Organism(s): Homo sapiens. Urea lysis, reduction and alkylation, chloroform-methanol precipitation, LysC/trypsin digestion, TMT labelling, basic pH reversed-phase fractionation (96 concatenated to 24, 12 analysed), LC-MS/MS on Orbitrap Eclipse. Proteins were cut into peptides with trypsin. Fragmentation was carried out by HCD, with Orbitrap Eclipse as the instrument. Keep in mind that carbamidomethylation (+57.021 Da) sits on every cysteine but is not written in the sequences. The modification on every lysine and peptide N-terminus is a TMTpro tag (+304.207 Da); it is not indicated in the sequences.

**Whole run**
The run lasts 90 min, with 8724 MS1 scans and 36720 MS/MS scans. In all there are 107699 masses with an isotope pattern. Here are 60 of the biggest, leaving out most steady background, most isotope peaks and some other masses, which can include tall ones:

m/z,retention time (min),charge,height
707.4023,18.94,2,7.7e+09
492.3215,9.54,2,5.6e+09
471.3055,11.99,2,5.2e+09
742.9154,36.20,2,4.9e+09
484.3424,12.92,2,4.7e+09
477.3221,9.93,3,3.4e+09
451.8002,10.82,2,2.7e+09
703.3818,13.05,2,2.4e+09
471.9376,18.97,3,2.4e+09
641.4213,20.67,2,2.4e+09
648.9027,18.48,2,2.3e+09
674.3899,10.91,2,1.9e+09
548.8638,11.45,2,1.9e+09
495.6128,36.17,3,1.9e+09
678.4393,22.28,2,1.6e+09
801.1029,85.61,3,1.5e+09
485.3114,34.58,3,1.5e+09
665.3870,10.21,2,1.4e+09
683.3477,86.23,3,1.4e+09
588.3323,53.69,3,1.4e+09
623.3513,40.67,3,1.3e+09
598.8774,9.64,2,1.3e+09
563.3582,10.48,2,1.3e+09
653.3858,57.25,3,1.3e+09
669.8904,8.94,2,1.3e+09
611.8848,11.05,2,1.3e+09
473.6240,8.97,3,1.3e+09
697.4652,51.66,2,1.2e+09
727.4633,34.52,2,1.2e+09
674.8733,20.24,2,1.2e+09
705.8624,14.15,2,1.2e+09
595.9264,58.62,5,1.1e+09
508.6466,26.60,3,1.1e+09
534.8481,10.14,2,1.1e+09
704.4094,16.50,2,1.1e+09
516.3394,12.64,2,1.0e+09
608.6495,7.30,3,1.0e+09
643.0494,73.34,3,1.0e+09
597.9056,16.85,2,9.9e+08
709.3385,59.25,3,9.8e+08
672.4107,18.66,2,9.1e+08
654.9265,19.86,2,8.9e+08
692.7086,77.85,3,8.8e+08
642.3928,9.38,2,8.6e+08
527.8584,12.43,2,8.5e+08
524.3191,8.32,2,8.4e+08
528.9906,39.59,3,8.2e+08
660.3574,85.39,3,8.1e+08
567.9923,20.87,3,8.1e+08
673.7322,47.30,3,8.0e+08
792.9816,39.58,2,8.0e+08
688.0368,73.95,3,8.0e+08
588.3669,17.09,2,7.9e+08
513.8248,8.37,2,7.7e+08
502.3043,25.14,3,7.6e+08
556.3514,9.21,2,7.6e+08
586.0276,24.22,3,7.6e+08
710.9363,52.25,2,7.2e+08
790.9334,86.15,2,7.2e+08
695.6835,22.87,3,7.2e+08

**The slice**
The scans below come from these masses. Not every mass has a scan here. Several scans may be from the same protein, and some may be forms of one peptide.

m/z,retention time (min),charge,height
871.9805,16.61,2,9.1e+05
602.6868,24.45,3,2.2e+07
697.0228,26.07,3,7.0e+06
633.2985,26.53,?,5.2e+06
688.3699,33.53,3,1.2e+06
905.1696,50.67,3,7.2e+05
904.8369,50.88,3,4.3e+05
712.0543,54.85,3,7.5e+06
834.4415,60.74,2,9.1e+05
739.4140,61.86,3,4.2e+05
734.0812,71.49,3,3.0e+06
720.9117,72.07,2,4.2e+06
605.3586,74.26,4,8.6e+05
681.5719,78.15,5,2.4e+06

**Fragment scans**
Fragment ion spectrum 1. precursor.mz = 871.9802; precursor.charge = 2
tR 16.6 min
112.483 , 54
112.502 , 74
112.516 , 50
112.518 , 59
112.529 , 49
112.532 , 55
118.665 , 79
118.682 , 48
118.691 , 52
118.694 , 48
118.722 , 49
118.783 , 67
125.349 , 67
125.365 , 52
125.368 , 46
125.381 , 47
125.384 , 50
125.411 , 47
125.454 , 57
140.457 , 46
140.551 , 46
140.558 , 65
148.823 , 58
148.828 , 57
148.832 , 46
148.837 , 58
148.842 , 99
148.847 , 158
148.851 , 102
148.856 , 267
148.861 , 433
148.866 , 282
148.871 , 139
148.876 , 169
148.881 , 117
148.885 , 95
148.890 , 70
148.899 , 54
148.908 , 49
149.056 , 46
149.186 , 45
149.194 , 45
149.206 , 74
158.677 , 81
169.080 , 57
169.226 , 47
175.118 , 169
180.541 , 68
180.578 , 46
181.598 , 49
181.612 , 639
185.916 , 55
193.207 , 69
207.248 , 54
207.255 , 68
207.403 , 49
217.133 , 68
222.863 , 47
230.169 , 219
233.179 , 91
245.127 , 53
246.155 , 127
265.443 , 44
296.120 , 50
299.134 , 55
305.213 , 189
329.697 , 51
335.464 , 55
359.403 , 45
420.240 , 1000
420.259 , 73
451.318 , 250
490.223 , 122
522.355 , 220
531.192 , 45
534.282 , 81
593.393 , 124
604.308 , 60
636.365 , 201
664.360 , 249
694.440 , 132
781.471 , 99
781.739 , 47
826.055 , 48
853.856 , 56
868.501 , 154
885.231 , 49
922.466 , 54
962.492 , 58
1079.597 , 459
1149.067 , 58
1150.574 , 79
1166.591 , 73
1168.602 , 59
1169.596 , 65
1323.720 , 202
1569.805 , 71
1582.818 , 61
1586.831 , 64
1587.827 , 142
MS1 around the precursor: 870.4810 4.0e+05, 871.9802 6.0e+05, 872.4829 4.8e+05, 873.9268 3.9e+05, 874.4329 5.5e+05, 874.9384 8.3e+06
Proposed sequence: DPFPNSSTAAK
Probability correct: 99%
Assigned peaks:
y1 +K	451.32
y2 +A	522.36
y3 +A	593.39
y4 +T	694.44
y5 +S	781.47
y6 +S	868.50
y8 +PN	1079.60
y10 +PF	1323.72
b1 +D	420.24
b3 +PF	664.36
b6 +PNS	962.49
b8 +ST	1150.57
a3	636.37
int PNS	299.13
whole tag	305.21

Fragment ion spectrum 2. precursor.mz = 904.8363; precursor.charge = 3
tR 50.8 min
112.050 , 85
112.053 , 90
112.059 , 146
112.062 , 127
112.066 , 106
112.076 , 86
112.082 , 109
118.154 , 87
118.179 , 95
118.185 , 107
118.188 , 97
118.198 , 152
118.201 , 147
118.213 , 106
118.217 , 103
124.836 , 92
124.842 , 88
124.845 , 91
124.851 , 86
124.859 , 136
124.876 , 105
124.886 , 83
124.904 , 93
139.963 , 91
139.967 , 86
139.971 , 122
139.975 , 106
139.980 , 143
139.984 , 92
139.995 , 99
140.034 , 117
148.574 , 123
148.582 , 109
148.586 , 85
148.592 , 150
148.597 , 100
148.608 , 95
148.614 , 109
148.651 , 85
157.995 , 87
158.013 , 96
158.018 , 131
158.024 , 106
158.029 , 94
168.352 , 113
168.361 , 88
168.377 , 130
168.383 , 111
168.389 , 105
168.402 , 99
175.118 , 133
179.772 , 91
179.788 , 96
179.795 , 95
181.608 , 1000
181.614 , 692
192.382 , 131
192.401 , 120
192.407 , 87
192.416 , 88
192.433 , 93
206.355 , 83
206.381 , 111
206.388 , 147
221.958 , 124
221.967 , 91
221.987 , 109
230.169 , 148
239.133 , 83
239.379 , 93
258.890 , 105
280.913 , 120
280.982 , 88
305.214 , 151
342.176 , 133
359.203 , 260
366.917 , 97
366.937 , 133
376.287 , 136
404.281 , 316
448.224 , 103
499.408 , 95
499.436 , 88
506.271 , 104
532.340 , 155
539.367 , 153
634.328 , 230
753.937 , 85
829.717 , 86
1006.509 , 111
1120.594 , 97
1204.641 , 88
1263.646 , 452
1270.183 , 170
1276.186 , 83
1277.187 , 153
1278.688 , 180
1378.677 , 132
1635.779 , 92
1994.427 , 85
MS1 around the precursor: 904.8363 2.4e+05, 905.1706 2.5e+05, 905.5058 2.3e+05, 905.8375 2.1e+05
Proposed sequence: VQLKQEDGSLCLVQFPSR
Probability correct: 99%
Assigned peaks:
y1 +R	175.12
y3 +PS	359.20
y4 +F	506.27
y5 +Q	634.33
y8 +CLV	1006.51
y11 +GSL	1263.65
y12 +D	1378.68
y14 +QE	1635.78
b1 +V	404.28
b2 +Q	532.34
b4^2 +LK	539.37
b8^2	753.94
y3-NH3	342.18
a1	376.29
whole tag	305.21

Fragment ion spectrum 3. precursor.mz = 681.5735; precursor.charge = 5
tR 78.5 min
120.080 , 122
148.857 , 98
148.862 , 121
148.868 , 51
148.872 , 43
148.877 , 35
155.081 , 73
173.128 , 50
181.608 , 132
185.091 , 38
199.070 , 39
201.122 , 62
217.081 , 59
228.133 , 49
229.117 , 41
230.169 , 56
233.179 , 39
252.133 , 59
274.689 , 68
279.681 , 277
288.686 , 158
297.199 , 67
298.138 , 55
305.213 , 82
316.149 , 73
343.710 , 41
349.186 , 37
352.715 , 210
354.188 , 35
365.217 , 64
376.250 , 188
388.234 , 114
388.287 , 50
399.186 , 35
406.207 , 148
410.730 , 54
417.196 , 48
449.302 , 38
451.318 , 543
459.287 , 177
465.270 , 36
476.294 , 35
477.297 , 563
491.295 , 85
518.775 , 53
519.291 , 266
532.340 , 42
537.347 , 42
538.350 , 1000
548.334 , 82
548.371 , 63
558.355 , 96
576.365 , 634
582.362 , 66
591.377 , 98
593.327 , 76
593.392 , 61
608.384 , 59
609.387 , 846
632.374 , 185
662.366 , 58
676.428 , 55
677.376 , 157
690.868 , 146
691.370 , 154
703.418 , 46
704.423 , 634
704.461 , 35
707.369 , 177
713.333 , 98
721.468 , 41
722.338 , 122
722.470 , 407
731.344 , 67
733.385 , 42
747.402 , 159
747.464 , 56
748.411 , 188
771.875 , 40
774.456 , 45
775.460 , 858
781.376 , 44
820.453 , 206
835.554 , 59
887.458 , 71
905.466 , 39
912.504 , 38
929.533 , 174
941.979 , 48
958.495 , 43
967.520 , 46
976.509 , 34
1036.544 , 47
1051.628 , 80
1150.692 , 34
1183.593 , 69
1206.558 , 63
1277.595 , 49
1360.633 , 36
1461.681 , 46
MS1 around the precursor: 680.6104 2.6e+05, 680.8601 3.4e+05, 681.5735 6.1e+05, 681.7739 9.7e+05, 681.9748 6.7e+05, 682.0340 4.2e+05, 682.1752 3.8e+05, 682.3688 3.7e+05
Proposed sequence: ATVQAPGPPGLLDGTADDATTVDTLLASK
Probability correct: 90%
Assigned peaks:
y1 +K	451.32
y2 +S	538.35
y3 +A	609.39
y4 +L	722.47
y5 +L	835.55
y7 +DT	1051.63
y8 +V	1150.69
b1 +A	376.25
b2 +T	477.30
b3 +V	576.37
b4 +Q	704.42
b5 +A	775.46
b7 +PG	929.53
y3-H2O	591.38
y4-H2O	704.46
y11-H2O^2	703.42
b2-H2O	459.29
b3-H2O	558.36
b7-NH3	912.50
a2	449.30
a3	548.37
a4	676.43
a5	747.46
int PG	155.08
int TV-CO	173.13
int DT-H2O	199.07
int TV	201.12
int DT	217.08
int VQ	228.13
int LD	229.12
int PGP	252.13
int TVD-H2O	298.14
int TVD	316.15
int PGPP	349.19
int PPGL	365.22
int PGPPG	406.21
int TTVD	417.20
int PGPPGL	519.29
int PPGLLD	593.33
whole tag	305.21

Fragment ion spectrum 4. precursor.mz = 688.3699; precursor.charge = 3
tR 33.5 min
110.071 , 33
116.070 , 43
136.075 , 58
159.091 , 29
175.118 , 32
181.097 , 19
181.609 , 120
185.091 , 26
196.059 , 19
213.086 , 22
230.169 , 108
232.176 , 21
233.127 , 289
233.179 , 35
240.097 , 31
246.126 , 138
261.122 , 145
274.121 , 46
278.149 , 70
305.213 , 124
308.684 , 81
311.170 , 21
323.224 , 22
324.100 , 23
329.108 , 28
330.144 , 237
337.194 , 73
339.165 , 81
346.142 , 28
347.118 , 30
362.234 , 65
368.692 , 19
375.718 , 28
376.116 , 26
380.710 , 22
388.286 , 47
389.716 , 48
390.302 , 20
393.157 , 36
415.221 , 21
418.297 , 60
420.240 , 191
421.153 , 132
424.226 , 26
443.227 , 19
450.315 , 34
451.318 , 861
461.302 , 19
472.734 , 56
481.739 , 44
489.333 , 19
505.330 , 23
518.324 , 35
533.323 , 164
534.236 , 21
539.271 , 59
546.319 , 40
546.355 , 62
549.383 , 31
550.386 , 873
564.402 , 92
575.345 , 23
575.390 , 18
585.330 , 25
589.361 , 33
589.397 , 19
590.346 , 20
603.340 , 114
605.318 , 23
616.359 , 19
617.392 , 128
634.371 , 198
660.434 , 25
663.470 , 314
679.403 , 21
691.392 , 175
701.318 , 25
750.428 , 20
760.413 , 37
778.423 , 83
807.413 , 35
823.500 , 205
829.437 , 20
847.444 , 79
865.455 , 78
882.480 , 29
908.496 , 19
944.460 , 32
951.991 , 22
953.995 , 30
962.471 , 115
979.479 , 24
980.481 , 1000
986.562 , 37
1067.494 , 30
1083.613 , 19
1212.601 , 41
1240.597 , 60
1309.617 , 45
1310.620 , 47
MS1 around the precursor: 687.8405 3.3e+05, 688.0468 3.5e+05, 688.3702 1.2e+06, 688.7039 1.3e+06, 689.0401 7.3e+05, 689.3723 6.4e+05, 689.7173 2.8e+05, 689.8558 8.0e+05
Proposed sequence: DITGSSDPYCIVK
Probability correct: 99%
Assigned peaks:
y1 +K	451.32
y2 +V	550.39
y3 +I	663.47
y4 +C	823.50
y5 +Y	986.56
y6 +P	1083.61
b1 +D	420.24
b2 +I	533.32
b3 +T	634.37
b4 +G	691.39
b5 +S	778.42
b6 +S	865.46
b7 +D	980.48
b9 +PY	1240.60
b3-H2O	616.36
b5-H2O	760.41
b6-H2O	847.44
b7-H2O	962.47
a2	505.33
a5	750.43
a9	1212.60
int DP-CO	185.09
int DP	213.09
int PY-CO	233.13
int CI-CO	246.13
int PY	261.12
int CI	274.12
int YC	324.10
int GSSD	347.12
int PYC	421.15
int PYCI	534.24
Imm-Y	136.08
whole tag	305.21

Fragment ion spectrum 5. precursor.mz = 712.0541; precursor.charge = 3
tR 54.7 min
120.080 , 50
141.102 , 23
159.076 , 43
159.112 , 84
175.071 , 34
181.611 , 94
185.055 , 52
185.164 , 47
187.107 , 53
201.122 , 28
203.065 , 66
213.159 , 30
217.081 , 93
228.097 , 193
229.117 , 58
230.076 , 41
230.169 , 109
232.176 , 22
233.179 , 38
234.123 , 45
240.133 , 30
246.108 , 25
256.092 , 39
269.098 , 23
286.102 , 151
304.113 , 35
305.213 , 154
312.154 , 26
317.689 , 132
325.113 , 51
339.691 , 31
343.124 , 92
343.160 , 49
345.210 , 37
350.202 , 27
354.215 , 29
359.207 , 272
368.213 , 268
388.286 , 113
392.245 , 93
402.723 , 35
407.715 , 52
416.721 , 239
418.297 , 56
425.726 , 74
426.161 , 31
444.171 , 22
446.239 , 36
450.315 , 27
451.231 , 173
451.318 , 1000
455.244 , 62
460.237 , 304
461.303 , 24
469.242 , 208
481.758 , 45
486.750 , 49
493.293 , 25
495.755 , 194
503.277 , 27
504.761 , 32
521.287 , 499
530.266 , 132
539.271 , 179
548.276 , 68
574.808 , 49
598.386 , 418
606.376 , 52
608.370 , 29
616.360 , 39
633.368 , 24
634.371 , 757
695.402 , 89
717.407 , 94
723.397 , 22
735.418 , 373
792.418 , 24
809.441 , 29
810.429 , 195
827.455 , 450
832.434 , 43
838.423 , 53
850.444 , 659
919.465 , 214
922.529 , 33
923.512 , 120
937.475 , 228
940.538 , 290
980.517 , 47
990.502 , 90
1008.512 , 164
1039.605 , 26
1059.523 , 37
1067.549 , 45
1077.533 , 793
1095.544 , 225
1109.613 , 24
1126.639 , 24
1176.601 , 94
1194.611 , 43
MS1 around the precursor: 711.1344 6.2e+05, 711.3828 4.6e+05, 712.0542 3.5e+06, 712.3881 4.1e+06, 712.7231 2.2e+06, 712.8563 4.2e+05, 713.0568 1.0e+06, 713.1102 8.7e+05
Proposed sequence: SELTDSASVLDNFK
Probability correct: 99%
Assigned peaks:
y1 +K	451.32
y2 +F	598.39
y4 +DN	827.46
y5 +L	940.54
y6 +V	1039.61
y7 +S	1126.64
b1 +S	392.25
b2 +E	521.29
b3 +L	634.37
b4 +T	735.42
b5 +D	850.44
b6 +S	937.48
b7 +A	1008.51
b8 +S	1095.54
b9 +V	1194.61
y3-NH3	695.40
y4-H2O	809.44
y4-NH3	810.43
y5-H2O	922.53
y5-NH3	923.51
y7-NH3	1109.61
b2-H2O	503.28
b3-H2O	616.36
b4-H2O	717.41
b5-H2O	832.43
b6-H2O	919.47
b7-H2O	990.50
b8-H2O	1077.53
b9-H2O	1176.60
a2	493.29
a3	606.38
a7	980.52
a8	1067.55
int SA	159.08
int SV-CO	159.11
int DS-CO	175.07
int DS-H2O	185.06
int VL-CO	185.16
int SV	187.11
int LD-CO	201.12
int DS	203.07
int VL	213.16
int TD	217.08
int SAS-H2O	228.10
int LD	229.12
int DN	230.08
int SAS	246.11
int TDS-H2O	286.10
int TDS	304.11
int LDN	343.16
Imm-F	120.08
whole tag	305.21

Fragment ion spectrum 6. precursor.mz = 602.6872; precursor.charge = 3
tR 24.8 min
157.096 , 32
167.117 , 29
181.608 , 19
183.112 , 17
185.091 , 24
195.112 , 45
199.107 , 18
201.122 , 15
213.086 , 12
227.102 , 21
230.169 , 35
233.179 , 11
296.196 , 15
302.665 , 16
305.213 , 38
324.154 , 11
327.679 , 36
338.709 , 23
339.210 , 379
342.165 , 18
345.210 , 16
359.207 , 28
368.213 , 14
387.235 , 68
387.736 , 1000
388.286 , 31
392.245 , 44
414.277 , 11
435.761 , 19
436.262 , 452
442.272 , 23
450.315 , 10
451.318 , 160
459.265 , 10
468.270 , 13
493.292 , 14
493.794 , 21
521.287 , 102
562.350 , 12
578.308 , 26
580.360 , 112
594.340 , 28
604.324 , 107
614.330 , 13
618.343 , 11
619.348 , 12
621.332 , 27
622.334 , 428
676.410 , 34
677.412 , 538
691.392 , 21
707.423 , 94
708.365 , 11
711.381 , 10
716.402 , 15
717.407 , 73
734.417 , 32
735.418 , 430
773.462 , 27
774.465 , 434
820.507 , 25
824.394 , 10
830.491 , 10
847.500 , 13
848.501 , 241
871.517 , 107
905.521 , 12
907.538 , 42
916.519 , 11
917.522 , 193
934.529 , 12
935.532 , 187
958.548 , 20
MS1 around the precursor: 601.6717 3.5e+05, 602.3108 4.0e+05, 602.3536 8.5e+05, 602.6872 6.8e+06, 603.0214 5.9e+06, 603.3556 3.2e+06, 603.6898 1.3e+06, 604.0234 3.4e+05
Proposed sequence: SETILSPPPEK
Probability correct: 99%
Assigned peaks:
y1 +K	451.32
y2 +E	580.36
y3 +P	677.41
y3^2	339.21
y4 +P	774.47
y4^2	387.74
y5 +P	871.52
y5^2	436.26
y6 +S	958.55
b1 +S	392.25
b2 +E	521.29
b3 +T	622.33
b4 +I	735.42
b5 +L	848.50
b6 +S	935.53
y2-H2O	562.35
b3-H2O	604.32
b4-H2O	717.41
b5-H2O	830.49
b6-H2O	917.52
a2	493.29
a3	594.34
a4	707.42
a5	820.51
a6	907.54
int SP-CO	157.10
int PP-CO	167.12
int LS-H2O	183.11
int SP	185.09
int PP	195.11
int PE-CO	199.11
int LS	201.12
int PE	227.10
int PPE	324.15
whole tag	305.21

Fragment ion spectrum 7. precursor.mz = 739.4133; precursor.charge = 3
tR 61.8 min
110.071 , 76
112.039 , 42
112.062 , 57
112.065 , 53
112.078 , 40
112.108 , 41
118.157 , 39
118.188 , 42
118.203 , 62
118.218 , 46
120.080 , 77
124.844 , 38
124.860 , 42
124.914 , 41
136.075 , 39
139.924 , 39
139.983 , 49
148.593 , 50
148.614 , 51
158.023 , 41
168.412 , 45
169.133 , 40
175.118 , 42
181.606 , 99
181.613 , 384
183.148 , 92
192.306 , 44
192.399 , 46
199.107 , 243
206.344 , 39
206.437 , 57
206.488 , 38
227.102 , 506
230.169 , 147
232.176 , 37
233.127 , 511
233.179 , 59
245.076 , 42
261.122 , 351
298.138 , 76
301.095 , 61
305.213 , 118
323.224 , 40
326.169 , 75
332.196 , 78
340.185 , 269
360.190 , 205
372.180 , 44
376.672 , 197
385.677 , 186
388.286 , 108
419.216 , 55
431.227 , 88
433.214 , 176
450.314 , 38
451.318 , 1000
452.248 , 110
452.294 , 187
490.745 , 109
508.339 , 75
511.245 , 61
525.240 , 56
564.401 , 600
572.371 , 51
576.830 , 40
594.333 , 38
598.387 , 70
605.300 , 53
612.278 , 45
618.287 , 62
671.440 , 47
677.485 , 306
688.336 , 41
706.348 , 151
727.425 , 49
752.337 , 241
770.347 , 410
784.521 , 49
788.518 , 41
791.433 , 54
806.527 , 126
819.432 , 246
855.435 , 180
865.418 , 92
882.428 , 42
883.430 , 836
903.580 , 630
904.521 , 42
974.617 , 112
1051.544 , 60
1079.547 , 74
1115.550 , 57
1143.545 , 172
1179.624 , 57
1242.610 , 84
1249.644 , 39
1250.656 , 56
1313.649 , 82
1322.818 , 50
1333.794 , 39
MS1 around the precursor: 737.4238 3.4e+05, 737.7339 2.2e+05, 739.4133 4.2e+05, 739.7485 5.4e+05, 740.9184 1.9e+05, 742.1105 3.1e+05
Proposed sequence: M[Oxidation]CGTLPYVAPELLK
Probability correct: 99%
Assigned peaks:
y1 +K	451.32
y2 +L	564.40
y3 +L	677.49
y4 +E	806.53
y5 +P	903.58
y5^2	452.29
y6 +A	974.62
y9 +PYV	1333.79
b1 +M[Oxidation]	452.25
b2 +C	612.28
b4 +GT	770.35
b5 +L	883.43
b7 +PY	1143.55
b8 +V	1242.61
b9 +A	1313.65
y4-H2O	788.52
b3-CH4SO	605.30
b4-CH4SO	706.35
b4-H2O	752.34
b5-CH4SO	819.43
b5-H2O	865.42
b7-CH4SO	1079.55
b9-CH4SO	1249.64
a5	855.44
a7	1115.55
int PE-CO	199.11
int PE	227.10
int PY-CO	233.13
int PY	261.12
int APE	298.14
int PEL	340.19
int PYV	360.19
int PYVA	431.23
Imm-Y	136.08
whole tag	305.21
b9-CH4SO isotope	1250.66

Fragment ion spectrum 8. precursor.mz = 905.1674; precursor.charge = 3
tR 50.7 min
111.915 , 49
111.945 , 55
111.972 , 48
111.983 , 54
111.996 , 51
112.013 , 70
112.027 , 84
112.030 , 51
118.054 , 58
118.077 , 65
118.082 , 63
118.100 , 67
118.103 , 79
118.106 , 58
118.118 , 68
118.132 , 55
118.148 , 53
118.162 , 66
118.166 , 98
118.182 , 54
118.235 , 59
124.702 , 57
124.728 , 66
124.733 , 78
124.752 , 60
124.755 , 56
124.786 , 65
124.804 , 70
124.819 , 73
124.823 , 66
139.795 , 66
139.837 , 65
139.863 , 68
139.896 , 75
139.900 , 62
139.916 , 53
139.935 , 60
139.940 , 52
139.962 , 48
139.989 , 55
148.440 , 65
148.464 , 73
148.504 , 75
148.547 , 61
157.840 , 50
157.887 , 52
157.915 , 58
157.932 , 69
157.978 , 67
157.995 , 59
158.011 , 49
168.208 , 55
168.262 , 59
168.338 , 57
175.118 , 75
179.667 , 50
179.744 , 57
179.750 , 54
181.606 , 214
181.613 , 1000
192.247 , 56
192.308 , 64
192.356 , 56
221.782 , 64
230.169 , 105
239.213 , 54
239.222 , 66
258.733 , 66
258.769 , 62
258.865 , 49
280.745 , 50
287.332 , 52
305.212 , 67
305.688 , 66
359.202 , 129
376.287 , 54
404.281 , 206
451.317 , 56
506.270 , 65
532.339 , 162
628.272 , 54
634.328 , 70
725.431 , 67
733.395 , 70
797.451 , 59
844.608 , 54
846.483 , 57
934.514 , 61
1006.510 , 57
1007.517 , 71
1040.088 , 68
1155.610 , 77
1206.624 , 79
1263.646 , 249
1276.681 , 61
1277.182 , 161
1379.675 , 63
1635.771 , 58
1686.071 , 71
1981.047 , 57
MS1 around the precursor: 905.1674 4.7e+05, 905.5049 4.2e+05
Proposed sequence: VQLKQEDGSLCLVQFPSR with an M+1 precursor
Probability correct: 99%
Assigned peaks:
y1 +R	175.12
y3 +PS	359.20
y4 +F	506.27
y5 +Q	634.33
y6 +V	733.40
y7 +L	846.48
y8 +C	1006.51
y10 +SL	1206.62
y11 +G	1263.65
y14 +QED	1635.77
b1 +V	404.28
b2 +Q	532.34
b7^2	725.43
b9^2 +GS	797.45
b13^2	1040.09
a1	376.29
whole tag	305.21
y8 isotope	1007.52

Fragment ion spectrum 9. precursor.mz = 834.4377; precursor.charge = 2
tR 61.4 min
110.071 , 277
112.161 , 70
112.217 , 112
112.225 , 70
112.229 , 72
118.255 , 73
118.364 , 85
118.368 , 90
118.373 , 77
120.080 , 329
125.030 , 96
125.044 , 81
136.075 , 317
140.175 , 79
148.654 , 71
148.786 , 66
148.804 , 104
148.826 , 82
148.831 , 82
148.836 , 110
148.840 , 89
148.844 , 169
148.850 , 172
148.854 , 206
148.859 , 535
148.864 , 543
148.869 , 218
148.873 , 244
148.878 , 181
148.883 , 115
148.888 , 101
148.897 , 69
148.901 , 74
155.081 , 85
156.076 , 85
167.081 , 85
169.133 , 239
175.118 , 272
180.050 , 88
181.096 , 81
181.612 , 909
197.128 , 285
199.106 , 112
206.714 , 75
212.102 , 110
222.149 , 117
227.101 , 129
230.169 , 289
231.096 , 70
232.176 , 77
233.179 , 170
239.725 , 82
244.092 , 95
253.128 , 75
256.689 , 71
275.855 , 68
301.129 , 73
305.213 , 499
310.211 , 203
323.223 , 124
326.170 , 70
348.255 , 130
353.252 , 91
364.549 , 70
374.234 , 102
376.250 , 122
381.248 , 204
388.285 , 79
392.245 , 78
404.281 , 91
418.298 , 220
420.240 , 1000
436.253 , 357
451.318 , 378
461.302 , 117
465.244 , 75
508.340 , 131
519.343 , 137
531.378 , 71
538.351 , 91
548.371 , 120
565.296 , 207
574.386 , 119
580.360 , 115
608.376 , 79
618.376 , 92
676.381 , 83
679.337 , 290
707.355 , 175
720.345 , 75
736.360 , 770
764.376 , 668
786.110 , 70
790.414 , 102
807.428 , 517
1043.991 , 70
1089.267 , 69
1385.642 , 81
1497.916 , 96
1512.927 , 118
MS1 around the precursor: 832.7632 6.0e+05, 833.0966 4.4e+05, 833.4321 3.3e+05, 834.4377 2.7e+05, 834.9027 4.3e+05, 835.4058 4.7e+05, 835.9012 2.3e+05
Proposed sequence: unassigned

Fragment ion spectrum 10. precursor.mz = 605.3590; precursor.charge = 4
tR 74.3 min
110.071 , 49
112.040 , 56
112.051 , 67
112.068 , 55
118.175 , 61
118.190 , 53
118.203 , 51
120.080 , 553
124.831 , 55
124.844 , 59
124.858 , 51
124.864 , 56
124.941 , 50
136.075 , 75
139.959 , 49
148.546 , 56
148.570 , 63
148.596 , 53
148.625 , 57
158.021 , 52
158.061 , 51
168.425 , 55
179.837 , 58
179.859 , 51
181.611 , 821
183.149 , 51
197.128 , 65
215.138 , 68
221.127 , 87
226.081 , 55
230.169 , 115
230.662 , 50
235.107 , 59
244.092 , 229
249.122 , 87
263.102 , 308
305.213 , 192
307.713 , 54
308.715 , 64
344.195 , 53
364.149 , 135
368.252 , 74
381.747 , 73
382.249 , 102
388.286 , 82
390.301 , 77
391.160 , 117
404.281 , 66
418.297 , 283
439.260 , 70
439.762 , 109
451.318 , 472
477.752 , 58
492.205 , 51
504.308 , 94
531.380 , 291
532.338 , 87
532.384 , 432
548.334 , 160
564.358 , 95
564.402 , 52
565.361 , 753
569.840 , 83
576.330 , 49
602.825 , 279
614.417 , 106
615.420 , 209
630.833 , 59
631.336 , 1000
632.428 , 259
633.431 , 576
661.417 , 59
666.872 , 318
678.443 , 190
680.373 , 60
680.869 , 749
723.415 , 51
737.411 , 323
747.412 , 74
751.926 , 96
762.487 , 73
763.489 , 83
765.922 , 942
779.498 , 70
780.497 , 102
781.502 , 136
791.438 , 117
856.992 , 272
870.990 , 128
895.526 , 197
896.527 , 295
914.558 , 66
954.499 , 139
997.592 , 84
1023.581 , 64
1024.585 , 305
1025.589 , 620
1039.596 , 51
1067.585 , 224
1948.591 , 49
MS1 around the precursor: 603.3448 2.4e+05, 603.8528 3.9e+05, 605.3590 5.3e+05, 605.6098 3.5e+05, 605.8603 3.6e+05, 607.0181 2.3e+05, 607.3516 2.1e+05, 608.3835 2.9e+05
Proposed sequence: VAGMQYLHGVLGPIINK
Probability correct: 99%
Assigned peaks:
y1 +K	451.32
y2 +N	565.36
y3 +I	678.44
b1 +V	404.28
b3 +AG	532.34
b5 +MQ	791.44
b6 +Y	954.50
b7 +L	1067.59
b8^2 +H	602.83
b9^2 +G	631.34
b10^2 +V	680.87
b11^2 +L	737.41
b12^2 +G	765.92
b14^2 +PI	870.99
y2-NH3	548.33
y3-NH3	661.42
a7	1039.60
Imm-H	110.07
Imm-Y	136.08
whole tag	305.21

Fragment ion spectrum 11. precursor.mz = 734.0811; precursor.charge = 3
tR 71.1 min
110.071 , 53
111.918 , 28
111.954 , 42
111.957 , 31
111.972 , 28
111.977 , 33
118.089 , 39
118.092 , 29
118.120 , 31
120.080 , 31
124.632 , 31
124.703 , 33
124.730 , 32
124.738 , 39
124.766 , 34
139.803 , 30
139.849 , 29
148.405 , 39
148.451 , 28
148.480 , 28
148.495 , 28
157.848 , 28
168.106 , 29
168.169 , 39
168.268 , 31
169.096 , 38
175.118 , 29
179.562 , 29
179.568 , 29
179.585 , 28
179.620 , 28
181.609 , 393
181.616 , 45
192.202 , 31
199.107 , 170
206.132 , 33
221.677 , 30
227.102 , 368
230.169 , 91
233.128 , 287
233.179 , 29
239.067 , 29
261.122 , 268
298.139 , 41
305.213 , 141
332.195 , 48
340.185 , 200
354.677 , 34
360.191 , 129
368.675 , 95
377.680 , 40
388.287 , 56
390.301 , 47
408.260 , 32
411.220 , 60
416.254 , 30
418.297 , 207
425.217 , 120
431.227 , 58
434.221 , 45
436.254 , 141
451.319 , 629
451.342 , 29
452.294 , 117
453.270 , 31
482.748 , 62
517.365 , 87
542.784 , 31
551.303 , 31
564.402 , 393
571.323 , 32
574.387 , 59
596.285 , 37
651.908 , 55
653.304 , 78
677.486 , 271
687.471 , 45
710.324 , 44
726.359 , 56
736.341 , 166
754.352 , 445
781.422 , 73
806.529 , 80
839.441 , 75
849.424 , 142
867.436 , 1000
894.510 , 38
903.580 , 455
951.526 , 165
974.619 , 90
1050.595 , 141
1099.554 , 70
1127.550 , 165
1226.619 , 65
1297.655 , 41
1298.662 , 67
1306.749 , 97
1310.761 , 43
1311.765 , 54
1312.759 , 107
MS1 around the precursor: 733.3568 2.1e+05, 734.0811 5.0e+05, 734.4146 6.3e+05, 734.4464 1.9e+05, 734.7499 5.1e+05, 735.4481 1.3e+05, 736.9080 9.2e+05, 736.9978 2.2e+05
Relative to scan 7, this peptide measures about 16.00 Da lighter. Recurring here: scan 7's y1, y2, y3, y4, y5, y5^2 and y6. Shifted by that mass: that scan's b1 to 436.25, b2 to 596.29, b4 to 754.35, b5 to 867.44, b7 to 1127.55.
Proposed sequence: MCGTLPYVAPELLK
Probability correct: 99%
Assigned peaks:
y1 +K	451.32
y2 +L	564.40
y3 +L	677.49
y4 +E	806.53
y5 +P	903.58
y5^2	452.29
y6 +A	974.62
b1 +M	436.25
b2 +C	596.29
b3 +G	653.30
b4 +T	754.35
b5 +L	867.44
b7 +PY	1127.55
b8 +V	1226.62
b9 +A	1297.66
b4-H2O	736.34
b5-H2O	849.42
a1	408.26
a4	726.36
a5	839.44
a7	1099.55
int AP	169.10
int PE-CO	199.11
int PE	227.10
int PY-CO	233.13
int PY	261.12
int APE	298.14
int PEL	340.19
int PYV	360.19
int APEL	411.22
int PYVA	431.23
int PELL	453.27
whole tag	305.21

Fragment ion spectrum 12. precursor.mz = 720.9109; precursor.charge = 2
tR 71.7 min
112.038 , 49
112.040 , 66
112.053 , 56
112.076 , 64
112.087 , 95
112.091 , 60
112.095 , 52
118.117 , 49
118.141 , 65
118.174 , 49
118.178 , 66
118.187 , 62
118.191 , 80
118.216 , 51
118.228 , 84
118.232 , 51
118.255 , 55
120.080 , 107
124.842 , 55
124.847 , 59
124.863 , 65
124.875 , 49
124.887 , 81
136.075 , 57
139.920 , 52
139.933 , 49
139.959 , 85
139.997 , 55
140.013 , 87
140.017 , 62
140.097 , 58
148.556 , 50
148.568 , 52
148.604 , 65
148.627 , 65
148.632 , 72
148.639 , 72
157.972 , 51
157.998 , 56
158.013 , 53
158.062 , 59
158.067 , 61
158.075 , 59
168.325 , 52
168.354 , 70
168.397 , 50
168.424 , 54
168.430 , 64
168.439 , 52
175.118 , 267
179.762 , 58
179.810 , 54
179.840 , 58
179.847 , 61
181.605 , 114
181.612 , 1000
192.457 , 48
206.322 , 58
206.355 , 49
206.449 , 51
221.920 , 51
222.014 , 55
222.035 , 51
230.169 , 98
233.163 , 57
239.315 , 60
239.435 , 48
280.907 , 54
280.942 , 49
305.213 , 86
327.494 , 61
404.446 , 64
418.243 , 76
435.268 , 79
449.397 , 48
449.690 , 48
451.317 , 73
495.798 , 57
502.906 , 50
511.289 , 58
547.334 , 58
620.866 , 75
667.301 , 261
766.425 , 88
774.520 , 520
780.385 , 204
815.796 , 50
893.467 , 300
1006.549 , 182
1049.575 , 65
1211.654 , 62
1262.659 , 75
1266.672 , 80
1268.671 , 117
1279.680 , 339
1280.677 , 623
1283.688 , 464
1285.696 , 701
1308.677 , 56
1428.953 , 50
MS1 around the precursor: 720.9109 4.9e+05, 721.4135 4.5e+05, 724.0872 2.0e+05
Proposed sequence: SCDLLLFLR
Probability correct: 98%
Assigned peaks:
y1 +R	175.12
y3 +FL	435.27
y6 +LLL	774.52
y8 +CD	1049.58
b3 +SCD	667.30
b4 +L	780.39
b5 +L	893.47
b6 +L	1006.55
y3-NH3	418.24
Imm-R-NH3	112.09
Imm-F	120.08
whole tag	305.21

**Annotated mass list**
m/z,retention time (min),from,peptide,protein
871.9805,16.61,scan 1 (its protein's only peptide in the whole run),DPFPNSSTAAK,ADAM17 (rests on one peptide)
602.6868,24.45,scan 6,SETILSPPPEK,MACROH2A2
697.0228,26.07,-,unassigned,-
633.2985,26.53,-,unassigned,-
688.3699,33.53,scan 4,DITGSSDPYCIVK,RASA4 (or a close relative)
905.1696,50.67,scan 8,VQLKQEDGSLCLVQFPSR with an M+1 precursor,SRP19
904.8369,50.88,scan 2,VQLKQEDGSLCLVQFPSR,SRP19
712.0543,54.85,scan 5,SELTDSASVLDNFK,STRN
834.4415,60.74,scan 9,unassigned,-
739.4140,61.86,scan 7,M[Oxidation]CGTLPYVAPELLK,CHEK1
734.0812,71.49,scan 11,MCGTLPYVAPELLK,CHEK1
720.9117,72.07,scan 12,SCDLLLFLR,BRAT1
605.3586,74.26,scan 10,VAGMQYLHGVLGPIINK,RASA4 (or a close relative)
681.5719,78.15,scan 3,ATVQAPGPPGLLDGTADDATTVDTLLASK,BRAT1

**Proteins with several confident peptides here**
- Scans 3 and 12: 2 peptides of Integrator complex assembly factor BRAT1 (BRAT1, Q6PJG6). These scans cover residues 330-358 and 719-727 of its 821 residues.
- Scans 4 and 10: 2 peptides of Ras GTPase-activating protein 4 (RASA4, O43374). These scans cover residues 21-33 and 358-374 of its 803 residues. Each could also come from a close relative.